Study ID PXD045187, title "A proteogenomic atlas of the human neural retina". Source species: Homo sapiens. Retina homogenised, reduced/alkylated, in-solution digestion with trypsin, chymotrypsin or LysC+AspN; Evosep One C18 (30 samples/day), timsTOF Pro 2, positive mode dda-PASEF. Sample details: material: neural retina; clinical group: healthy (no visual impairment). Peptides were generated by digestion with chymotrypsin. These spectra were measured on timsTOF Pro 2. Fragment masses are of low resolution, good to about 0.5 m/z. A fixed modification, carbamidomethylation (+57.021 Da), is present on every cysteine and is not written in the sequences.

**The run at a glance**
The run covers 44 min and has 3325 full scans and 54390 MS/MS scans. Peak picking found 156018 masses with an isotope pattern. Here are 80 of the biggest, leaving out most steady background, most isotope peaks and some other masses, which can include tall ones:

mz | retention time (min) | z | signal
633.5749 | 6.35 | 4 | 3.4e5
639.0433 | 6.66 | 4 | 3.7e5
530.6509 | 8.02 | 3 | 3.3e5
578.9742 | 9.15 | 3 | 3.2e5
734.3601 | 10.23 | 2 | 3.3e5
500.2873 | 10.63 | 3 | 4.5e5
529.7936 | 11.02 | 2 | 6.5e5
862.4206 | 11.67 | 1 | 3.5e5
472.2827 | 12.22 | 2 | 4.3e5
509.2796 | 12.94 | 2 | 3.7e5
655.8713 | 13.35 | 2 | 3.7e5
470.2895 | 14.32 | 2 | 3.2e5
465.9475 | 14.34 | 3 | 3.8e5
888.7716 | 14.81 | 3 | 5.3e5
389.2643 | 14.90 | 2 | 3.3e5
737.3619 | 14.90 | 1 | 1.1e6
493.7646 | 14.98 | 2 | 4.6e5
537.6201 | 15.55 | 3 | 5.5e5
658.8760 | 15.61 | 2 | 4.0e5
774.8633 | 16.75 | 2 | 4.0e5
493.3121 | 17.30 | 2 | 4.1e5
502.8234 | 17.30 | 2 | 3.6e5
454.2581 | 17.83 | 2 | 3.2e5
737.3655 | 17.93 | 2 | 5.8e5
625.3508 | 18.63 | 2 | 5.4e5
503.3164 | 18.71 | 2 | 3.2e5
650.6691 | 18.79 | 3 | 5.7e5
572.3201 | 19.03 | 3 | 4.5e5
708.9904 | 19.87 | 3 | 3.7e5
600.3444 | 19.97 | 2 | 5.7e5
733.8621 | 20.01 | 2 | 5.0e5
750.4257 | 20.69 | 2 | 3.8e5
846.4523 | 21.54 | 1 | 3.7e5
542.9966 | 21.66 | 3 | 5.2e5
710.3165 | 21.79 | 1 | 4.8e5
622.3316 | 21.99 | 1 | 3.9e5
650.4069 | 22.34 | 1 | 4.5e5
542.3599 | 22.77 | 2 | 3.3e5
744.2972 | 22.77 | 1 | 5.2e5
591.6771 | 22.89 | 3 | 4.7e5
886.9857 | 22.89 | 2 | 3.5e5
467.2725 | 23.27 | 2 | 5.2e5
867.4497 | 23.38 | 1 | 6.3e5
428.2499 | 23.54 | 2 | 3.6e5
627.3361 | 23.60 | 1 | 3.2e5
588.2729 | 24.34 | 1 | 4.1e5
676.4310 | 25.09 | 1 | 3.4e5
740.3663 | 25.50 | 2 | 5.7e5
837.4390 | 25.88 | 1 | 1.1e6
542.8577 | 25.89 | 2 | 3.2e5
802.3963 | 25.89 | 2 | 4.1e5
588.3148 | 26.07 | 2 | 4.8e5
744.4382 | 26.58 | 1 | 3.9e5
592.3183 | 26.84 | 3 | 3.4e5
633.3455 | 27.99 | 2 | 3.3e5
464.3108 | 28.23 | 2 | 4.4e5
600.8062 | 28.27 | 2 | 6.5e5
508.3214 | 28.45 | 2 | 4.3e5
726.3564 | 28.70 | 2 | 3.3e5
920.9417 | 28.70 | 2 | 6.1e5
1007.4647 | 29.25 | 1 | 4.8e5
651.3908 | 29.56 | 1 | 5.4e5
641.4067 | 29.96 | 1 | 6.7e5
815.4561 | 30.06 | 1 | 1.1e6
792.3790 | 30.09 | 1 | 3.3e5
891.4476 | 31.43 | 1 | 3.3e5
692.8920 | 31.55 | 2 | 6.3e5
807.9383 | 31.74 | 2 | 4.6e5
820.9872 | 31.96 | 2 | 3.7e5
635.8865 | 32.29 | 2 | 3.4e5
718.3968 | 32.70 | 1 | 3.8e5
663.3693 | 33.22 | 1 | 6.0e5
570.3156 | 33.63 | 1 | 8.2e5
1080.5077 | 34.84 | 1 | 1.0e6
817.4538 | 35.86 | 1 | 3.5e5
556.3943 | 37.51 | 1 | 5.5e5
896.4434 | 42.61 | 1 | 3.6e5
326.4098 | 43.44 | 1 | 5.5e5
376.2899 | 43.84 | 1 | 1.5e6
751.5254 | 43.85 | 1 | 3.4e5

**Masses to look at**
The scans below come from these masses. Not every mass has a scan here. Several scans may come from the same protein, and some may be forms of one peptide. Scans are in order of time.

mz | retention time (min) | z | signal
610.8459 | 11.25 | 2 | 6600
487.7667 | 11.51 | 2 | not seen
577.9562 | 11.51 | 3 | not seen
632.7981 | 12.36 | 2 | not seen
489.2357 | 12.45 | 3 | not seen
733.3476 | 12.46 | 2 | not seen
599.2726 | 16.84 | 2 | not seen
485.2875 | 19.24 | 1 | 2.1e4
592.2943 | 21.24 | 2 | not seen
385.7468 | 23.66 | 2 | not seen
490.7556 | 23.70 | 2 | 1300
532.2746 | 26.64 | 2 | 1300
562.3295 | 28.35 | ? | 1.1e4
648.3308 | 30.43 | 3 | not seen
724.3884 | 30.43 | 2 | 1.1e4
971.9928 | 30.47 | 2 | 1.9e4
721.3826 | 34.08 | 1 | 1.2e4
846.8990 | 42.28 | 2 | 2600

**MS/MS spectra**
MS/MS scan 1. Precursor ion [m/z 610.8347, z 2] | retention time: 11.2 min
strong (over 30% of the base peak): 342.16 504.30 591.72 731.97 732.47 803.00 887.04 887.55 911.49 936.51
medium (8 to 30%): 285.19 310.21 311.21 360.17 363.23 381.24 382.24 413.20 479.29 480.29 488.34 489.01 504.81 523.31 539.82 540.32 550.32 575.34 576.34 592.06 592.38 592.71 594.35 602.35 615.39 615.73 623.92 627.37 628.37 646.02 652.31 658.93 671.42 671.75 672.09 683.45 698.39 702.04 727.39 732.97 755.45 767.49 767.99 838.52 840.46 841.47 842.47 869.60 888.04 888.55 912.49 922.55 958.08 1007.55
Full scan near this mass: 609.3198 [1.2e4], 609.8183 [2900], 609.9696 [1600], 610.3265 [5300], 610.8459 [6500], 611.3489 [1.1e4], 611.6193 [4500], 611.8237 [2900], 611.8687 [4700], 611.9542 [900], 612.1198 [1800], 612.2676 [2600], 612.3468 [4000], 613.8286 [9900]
Assigned peaks:
310.21 → y2
381.24 → y3
936.51 → y8
1007.55 → y9
504.30 → y9^2
539.82 → y10^2
575.34 → y11^2
285.19 → b4
342.16 → b5
727.39 → b8
840.46 → b9
911.49 → b10
363.23 → y3-H2O
912.49 → b10+i
Peptide call: AAAAGKQELAKY (confidence 0.99)

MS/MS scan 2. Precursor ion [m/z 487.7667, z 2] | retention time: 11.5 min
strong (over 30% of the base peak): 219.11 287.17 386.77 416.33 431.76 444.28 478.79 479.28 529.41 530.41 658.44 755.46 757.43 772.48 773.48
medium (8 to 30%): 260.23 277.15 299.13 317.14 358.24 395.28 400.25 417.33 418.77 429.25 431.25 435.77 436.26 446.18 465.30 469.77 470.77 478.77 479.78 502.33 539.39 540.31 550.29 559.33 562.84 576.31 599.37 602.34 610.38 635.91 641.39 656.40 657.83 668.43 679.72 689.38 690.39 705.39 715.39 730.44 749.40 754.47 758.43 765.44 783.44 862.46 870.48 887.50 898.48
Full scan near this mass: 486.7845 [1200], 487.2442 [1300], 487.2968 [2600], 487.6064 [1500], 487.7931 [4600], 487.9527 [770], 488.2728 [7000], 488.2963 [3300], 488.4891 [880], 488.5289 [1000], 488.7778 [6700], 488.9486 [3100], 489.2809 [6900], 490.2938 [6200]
Assigned peaks:
260.23 → y2
416.33 → y3
529.41 → y4
658.44 → y5
772.48 → y6
386.77 → y6^2
887.50 → y7
444.28 → y7^2
317.14 → b3
446.18 → b4
559.33 → b5
715.39 → b6
641.39 → y5-NH3
754.47 → y6-H2O
870.48 → y7-NH3
299.13 → b3-H2O
478.79 → precursor-H2O^2
417.33 → y3+i
530.41 → y4+i
Peptide call: SDNEIRKL (confidence 0.98)

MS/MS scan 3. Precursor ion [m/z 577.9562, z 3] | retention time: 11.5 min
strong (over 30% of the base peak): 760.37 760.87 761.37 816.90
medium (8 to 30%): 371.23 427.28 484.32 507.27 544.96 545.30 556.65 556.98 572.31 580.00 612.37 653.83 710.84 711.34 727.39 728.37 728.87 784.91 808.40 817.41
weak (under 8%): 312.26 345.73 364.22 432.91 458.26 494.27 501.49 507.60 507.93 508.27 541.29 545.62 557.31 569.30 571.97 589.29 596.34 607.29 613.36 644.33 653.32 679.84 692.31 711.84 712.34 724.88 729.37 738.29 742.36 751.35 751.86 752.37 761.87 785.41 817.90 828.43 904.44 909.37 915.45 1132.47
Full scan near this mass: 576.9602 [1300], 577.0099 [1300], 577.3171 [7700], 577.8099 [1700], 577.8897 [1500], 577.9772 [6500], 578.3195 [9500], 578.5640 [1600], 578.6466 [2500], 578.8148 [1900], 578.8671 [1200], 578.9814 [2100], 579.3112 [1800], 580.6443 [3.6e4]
Assigned peaks:
371.23 → y3
484.32 → y4
612.37 → y5
727.39 → y6
364.22 → y6^2
828.43 → y7
915.45 → y8
458.26 → y8^2
589.29 → y10^2
653.32 → y11^2
710.84 → y12^2
760.37 → y13^2
816.90 → y14^2
545.30 → y14^3
312.26 → b3
427.28 → b4
817.41 → b7
904.44 → b8
724.88 → b13^2
572.31 → precursor-H2O^3
613.36 → y5+i
Peptide call: VLVDKM[Oxidation]DSTDQISKH (confidence 0.99)

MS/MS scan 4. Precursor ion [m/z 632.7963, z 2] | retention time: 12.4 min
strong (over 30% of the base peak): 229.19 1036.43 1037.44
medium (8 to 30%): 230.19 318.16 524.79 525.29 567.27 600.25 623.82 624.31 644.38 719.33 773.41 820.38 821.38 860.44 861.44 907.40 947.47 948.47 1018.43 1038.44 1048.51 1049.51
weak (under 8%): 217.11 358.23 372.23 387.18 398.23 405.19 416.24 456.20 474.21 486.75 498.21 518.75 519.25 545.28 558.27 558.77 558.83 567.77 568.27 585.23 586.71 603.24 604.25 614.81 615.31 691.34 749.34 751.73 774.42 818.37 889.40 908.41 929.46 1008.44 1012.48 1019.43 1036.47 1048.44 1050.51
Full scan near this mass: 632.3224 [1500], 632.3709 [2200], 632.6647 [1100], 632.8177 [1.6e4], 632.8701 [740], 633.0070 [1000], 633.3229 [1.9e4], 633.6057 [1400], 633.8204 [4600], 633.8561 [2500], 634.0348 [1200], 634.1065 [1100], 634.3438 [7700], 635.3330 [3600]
Assigned peaks:
229.19 → y2
358.23 → y3
644.38 → y6
773.41 → y7
860.44 → y8
947.47 → y9
1048.51 → y10
524.79 → y10^2
217.11 → b2
318.16 → b3
405.19 → b4
749.34 → b7
907.40 → b9
1036.43 → b10
567.27 → b11^2
498.21 → y5-H2O
929.46 → y9-H2O
603.24 → b6-H2O
818.37 → b8-H2O
889.40 → b9-H2O
1018.43 → b10-H2O
1008.44 → a10
623.82 → precursor-H2O^2
774.42 → y7+i
861.44 → y8+i
908.41 → b9+i
948.47 → y9+i
1049.51 → y10+i
Peptide call: SETSSEKSAEPL (confidence 0.99)

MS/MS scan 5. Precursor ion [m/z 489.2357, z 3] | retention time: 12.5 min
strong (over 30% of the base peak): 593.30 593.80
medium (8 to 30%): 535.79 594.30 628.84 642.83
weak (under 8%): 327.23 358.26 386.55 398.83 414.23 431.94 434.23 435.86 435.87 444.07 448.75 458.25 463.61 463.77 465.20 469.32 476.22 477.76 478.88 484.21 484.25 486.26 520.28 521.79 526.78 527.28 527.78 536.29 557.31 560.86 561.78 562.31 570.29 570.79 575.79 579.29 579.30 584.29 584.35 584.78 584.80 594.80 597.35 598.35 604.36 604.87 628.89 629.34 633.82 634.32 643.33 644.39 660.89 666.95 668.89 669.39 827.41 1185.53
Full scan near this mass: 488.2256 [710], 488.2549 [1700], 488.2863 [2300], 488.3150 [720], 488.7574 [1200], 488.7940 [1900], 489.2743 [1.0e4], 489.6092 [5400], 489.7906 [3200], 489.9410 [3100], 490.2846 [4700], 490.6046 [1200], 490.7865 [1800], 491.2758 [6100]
Assigned peaks:
827.41 → b7
414.23 → b7^2
486.26 → b9^2
535.79 → b10^2
1185.53 → b11
593.30 → b11^2
642.83 → b12^2
526.78 → b10-H2O^2
584.29 → b11-H2O^2
633.82 → b12-H2O^2
Peptide call: RSPKENDSGVDVY (confidence 0.99)

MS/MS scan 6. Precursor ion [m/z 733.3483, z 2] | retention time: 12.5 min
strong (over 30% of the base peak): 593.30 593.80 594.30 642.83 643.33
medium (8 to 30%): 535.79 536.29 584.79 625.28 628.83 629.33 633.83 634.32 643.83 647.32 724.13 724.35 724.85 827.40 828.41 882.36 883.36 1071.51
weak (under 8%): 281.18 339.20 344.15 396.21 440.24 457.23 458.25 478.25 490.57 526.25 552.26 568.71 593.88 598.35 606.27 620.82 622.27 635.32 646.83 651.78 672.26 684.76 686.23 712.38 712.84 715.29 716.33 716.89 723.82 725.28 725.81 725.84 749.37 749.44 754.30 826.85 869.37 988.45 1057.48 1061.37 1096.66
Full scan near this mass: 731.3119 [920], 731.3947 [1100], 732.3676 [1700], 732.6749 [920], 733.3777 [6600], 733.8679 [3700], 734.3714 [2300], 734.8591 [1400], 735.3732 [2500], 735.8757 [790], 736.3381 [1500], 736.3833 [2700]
The same neutral mass as scan 5, in a different charge state and at about the same time. The peaks in common include scan 5's b7, b10^2, b11^2 and b12^2.
Assigned peaks:
281.18 → y2
396.21 → y3
552.26 → y5
754.30 → y7
598.35 → b5
712.38 → b6
827.40 → b7
535.79 → b10^2
593.30 → b11^2
642.83 → b12^2
724.35 → precursor-H2O^2
Peptide call: RSPKENDSGVDVY (confidence 0.99)

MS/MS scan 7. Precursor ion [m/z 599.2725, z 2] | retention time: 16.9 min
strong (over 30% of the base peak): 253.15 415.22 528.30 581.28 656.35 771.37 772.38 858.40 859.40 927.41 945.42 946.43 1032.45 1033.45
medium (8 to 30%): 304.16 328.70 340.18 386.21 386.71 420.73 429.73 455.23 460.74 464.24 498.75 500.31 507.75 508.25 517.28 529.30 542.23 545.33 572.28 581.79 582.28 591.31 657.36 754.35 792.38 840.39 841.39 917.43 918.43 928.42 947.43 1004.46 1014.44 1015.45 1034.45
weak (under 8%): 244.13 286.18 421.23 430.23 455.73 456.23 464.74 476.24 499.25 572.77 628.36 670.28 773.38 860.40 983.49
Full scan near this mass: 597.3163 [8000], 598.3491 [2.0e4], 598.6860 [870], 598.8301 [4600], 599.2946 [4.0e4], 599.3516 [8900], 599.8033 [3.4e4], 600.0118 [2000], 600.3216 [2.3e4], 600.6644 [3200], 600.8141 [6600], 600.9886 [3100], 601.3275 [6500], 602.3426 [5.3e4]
Assigned peaks:
253.15 → y2
340.18 → y3
542.23 → y5
670.28 → y6
286.18 → b2
415.22 → b3
528.30 → b4
656.35 → b5
328.70 → b5^2
771.37 → b6
386.21 → b6^2
858.40 → b7
429.73 → b7^2
945.42 → b8
1032.45 → b9
754.35 → b6-NH3
840.39 → b7-H2O
841.39 → b7-NH3
927.41 → b8-H2O
1014.44 → b9-H2O
500.31 → a4
628.36 → a5
917.43 → a8
1004.46 → a9
529.30 → b4+i
657.36 → b5+i
772.38 → b6+i
859.40 → b7+i
946.43 → b8+i
1033.45 → b9+i
Peptide call: REELQDSSSF (confidence 0.99)

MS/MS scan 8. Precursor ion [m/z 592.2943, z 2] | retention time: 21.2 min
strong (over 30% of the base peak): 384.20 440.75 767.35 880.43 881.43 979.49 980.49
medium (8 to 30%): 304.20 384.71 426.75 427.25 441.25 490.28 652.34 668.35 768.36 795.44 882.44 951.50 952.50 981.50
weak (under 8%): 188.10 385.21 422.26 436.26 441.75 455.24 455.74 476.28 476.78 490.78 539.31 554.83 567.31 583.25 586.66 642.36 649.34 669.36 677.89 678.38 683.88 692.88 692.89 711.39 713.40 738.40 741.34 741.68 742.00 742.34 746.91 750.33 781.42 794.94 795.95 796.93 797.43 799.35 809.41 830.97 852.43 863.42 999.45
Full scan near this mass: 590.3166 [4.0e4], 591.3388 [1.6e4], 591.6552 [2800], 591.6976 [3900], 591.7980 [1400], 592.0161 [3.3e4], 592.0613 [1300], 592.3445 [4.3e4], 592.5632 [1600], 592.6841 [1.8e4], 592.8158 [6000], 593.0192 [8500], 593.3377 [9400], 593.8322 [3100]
Assigned peaks:
304.20 → y2
422.26 → b3
652.34 → b5
767.35 → b6
384.20 → b6^2
880.43 → b7
440.75 → b7^2
979.49 → b8
490.28 → b8^2
750.33 → b6-NH3
863.42 → b7-NH3
852.43 → a7
951.50 → a8
583.25 → precursor-H2O^2
768.36 → b6+i
881.43 → b7+i
980.49 → b8+i
Peptide call: RHQTEDLVW (confidence 0.98)

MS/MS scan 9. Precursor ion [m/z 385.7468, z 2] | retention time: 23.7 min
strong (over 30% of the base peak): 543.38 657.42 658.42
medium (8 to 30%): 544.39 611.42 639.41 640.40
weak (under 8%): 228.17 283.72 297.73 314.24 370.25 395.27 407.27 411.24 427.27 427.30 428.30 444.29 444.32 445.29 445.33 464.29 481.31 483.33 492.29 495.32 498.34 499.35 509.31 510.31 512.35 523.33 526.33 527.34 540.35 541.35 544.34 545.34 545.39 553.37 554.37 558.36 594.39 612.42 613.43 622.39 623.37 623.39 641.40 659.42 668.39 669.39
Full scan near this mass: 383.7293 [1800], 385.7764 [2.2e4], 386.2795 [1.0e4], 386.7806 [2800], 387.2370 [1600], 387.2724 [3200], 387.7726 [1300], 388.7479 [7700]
Assigned peaks:
444.32 → y4
543.38 → y5
657.42 → y6
483.33 → b4
540.35 → b5
639.41 → b6
427.30 → y4-NH3
526.33 → y5-NH3
640.40 → y6-NH3
523.33 → b5-NH3
622.39 → b6-NH3
512.35 → a5
611.42 → a6
445.29 → y4+i
541.35 → b5+i
544.34 → y5+i
623.37 → b6-NH3+i
641.40 → y6-NH3+i
658.42 → y6+i
Peptide call: INVRGVL (confidence 0.99)

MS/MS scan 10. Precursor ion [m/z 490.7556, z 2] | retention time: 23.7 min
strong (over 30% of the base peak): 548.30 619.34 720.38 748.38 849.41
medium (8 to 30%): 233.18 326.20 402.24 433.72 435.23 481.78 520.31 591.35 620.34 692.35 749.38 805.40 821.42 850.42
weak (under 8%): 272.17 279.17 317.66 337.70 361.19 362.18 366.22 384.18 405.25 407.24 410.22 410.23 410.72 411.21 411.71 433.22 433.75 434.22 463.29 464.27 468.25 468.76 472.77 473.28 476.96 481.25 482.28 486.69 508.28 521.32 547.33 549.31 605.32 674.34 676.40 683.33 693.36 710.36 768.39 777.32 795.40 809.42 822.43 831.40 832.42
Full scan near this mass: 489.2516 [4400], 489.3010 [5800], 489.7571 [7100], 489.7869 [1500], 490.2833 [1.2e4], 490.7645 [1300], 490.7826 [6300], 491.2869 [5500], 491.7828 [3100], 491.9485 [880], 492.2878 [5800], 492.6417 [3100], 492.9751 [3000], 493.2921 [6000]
Assigned peaks:
233.18 → y2
362.18 → y3
433.22 → y4
272.17 → b2
435.23 → b3
548.30 → b4
619.34 → b5
748.38 → b6
849.41 → b7
831.40 → b7-H2O
407.24 → a3
520.31 → a4
591.35 → a5
720.38 → a6
821.42 → a7
481.78 → precursor-H2O^2
549.31 → b4+i
620.34 → b5+i
749.38 → b6+i
850.42 → b7+i
Peptide call: RDYIAETL (confidence 0.99)

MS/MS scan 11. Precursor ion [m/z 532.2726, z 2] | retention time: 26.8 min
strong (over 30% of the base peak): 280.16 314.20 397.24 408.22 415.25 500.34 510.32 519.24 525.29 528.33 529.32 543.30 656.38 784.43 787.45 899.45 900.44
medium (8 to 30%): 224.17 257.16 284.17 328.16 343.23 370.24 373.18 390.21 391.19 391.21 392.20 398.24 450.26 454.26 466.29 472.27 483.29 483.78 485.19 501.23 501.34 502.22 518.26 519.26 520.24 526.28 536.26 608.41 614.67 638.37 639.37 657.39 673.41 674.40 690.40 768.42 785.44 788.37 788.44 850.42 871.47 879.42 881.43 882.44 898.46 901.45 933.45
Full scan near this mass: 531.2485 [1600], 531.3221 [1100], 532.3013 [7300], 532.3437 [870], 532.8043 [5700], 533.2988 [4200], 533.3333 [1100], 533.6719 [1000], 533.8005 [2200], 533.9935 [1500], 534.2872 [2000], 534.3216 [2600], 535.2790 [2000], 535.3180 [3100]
Assigned peaks:
280.16 → y2
408.22 → y3
536.26 → y4
879.42 → y7
314.20 → b3
415.25 → b4
528.33 → b5
656.38 → b6
784.43 → b7
898.46 → b8
390.21 → y3-H2O
391.21 → y3-NH3
519.26 → y4-NH3
933.45 → y8-NH3
397.24 → b4-H2O
510.32 → b5-H2O
638.37 → b6-H2O
881.43 → b8-NH3
529.32 → b5+i
657.39 → b6+i
785.44 → b7+i
Peptide call: IAETLQQNF (confidence 0.99)

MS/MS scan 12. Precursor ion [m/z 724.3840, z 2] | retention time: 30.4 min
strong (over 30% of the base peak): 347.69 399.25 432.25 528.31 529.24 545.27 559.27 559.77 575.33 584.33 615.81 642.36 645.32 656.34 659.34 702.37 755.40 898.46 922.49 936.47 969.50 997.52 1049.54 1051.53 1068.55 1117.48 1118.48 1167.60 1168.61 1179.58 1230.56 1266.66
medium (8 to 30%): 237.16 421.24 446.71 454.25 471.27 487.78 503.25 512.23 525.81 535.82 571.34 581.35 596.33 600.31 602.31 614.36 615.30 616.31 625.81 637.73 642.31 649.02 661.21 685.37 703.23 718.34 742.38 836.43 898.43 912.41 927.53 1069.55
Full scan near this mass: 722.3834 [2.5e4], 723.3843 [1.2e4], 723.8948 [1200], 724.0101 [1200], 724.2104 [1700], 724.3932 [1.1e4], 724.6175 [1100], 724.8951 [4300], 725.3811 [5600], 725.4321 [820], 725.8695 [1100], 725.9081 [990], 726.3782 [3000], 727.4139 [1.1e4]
Assigned peaks:
936.47 → y8
1049.54 → y9
399.25 → b4
512.23 → b5
742.38 → b7
1068.55 → b10
1167.60 → b11
584.33 → b11^2
1266.66 → b12
1069.55 → b10+i
1168.61 → b11+i
Peptide call: GLVELDDKPTVVY (confidence 0.99)

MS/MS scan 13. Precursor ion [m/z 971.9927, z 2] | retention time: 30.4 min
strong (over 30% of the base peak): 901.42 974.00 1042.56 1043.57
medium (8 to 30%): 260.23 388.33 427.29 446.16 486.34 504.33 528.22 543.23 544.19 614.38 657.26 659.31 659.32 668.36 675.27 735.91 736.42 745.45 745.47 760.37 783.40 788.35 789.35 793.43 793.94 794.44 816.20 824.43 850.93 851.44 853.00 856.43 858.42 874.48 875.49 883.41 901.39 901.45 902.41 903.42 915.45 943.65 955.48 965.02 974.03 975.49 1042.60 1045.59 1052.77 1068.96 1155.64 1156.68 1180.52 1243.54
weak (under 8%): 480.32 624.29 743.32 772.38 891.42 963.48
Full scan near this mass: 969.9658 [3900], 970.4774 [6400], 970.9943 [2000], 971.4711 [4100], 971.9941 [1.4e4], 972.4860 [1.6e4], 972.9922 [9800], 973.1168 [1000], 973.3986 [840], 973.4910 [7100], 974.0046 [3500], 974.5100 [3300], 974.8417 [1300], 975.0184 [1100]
Assigned peaks:
260.23 → y2
388.33 → y3
745.47 → y6
874.48 → y7
1042.56 → y9
1155.64 → y10
735.91 → y13^2
793.43 → y14^2
850.93 → y15^2
915.45 → y16^2
675.27 → b6
788.35 → b7
901.42 → b8
486.34 → y4-NH3
614.38 → y5-H2O
657.26 → b6-H2O
883.41 → b8-H2O
1180.52 → b11-H2O
760.37 → a7
789.35 → b7+i
1156.68 → y10+i
Peptide call: LEDDDSLLPAEIEDKKL (confidence 0.99)

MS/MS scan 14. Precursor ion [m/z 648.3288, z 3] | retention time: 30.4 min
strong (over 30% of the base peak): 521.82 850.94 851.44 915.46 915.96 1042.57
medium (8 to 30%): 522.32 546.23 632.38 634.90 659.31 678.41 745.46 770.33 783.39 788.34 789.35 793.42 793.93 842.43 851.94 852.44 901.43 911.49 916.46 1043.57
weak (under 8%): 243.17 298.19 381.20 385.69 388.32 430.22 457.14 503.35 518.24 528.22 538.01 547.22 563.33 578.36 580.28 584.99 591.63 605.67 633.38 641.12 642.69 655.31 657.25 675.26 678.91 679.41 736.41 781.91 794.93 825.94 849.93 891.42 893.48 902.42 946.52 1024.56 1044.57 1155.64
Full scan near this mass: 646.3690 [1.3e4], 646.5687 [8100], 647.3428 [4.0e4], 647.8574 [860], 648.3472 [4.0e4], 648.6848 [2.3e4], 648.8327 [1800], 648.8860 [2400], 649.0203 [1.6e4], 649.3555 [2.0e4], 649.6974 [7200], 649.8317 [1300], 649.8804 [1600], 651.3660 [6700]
Same neutral mass as scan 13, at another charge and at about the same time. Recurring here: that scan's b8, y3, y6, y9, y10, y14^2, y15^2 and y16^2.
Assigned peaks:
388.32 → y3
503.35 → y4
632.38 → y5
745.46 → y6
1042.57 → y9
521.82 → y9^2
1155.64 → y10
578.36 → y10^2
634.90 → y11^2
678.41 → y12^2
793.42 → y14^2
850.94 → y15^2
915.46 → y16^2
675.26 → b6
788.34 → b7
901.43 → b8
657.25 → b6-H2O
770.33 → b7-H2O
633.38 → y5+i
789.35 → b7+i
902.42 → b8+i
1043.57 → y9+i
Peptide call: LEDDDSLLPAEIEDKKL (confidence 0.99)

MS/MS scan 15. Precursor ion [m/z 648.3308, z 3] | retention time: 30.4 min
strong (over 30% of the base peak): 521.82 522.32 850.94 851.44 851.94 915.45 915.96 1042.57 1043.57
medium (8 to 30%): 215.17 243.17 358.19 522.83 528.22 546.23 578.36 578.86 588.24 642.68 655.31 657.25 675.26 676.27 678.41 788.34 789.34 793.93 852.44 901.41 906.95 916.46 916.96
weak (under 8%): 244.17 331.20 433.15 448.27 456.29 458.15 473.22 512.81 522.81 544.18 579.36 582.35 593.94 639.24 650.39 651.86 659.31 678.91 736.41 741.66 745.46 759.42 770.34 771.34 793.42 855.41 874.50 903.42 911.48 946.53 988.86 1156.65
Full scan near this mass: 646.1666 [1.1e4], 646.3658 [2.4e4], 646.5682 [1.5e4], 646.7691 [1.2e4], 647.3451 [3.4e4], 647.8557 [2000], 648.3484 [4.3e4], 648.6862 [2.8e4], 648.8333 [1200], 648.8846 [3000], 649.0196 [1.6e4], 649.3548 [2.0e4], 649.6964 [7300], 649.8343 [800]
The same neutral mass as scan 13, in a different charge state and at about the same time. Recurring here: scan 13's b7, b8, y6, y7, y9, y14^2, y15^2 and y16^2.
Assigned peaks:
745.46 → y6
874.50 → y7
1042.57 → y9
521.82 → y9^2
578.36 → y10^2
678.41 → y12^2
793.42 → y14^2
850.94 → y15^2
915.45 → y16^2
243.17 → b2
358.19 → b3
588.24 → b5
675.26 → b6
788.34 → b7
901.41 → b8
657.25 → b6-H2O
770.34 → b7-H2O
215.17 → a2
642.68 → precursor-H2O^3
789.34 → b7+i
1043.57 → y9+i
Peptide call: LEDDDSLLPAEIEDKKL (confidence 0.99)

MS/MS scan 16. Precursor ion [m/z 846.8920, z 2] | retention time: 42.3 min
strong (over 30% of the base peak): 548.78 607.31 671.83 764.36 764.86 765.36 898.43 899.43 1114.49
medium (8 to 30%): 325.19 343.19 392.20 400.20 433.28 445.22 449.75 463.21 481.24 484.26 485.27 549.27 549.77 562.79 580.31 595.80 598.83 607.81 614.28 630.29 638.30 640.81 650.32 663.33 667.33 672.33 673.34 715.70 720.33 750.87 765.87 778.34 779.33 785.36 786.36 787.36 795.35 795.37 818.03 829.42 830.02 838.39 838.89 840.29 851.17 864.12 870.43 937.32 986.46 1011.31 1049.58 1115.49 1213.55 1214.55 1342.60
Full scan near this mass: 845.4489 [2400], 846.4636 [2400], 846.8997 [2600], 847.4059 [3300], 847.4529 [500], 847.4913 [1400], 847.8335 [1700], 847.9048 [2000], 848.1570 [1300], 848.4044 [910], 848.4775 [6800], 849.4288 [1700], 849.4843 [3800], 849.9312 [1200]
Assigned peaks:
795.37 → y7
638.30 → b5
785.36 → b6
898.43 → b7
1114.49 → b9
1213.55 → b10
607.31 → b10^2
1342.60 → b11
671.83 → b11^2
764.36 → b13^2
463.21 → y4-NH3
778.34 → y7-NH3
481.24 → a4
870.43 → a7
786.36 → b6+i
899.43 → b7+i
1115.49 → b9+i
Peptide call: HLEEEFISEVENAF (confidence 0.99)

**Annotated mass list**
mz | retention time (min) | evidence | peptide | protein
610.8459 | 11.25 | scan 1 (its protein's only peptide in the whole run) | AAAAGKQELAKY | SST (rests on one peptide)
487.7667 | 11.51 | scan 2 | SDNEIRKL | SNRPA1
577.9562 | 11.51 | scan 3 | VLVDKM[Oxidation]DSTDQISKH | IMPG2
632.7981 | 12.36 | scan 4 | SETSSEKSAEPL | IMPG2
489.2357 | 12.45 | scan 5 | RSPKENDSGVDVY | IMPG2
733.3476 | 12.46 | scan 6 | RSPKENDSGVDVY | IMPG2
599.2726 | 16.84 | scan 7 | REELQDSSSF | IMPG2
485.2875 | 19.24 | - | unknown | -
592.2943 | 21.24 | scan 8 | RHQTEDLVW | IMPG2
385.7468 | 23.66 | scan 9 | INVRGVL | IMPG2
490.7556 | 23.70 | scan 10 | RDYIAETL | IMPG2
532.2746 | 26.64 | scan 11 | IAETLQQNF | IMPG2
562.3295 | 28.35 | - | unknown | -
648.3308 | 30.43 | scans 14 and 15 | LEDDDSLLPAEIEDKKL | IMPG2
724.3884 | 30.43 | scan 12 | GLVELDDKPTVVY | IMPG2
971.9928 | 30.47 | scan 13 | LEDDDSLLPAEIEDKKL | IMPG2
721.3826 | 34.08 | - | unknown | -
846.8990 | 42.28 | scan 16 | HLEEEFISEVENAF | IMPG2

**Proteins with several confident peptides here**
- Scans 3, 4, 5, 6, 7, 8, 9, 10, 11, 12, 13, 14, 15 and 16: 11 peptides of Interphotoreceptor matrix proteoglycan 2 (IMPG2, Q9BZV3). These scans cover residues 255-264, 268-281, 296-308, 337-349, 355-366, 383-398, 617-628 and 633-664 of its 1241 residues.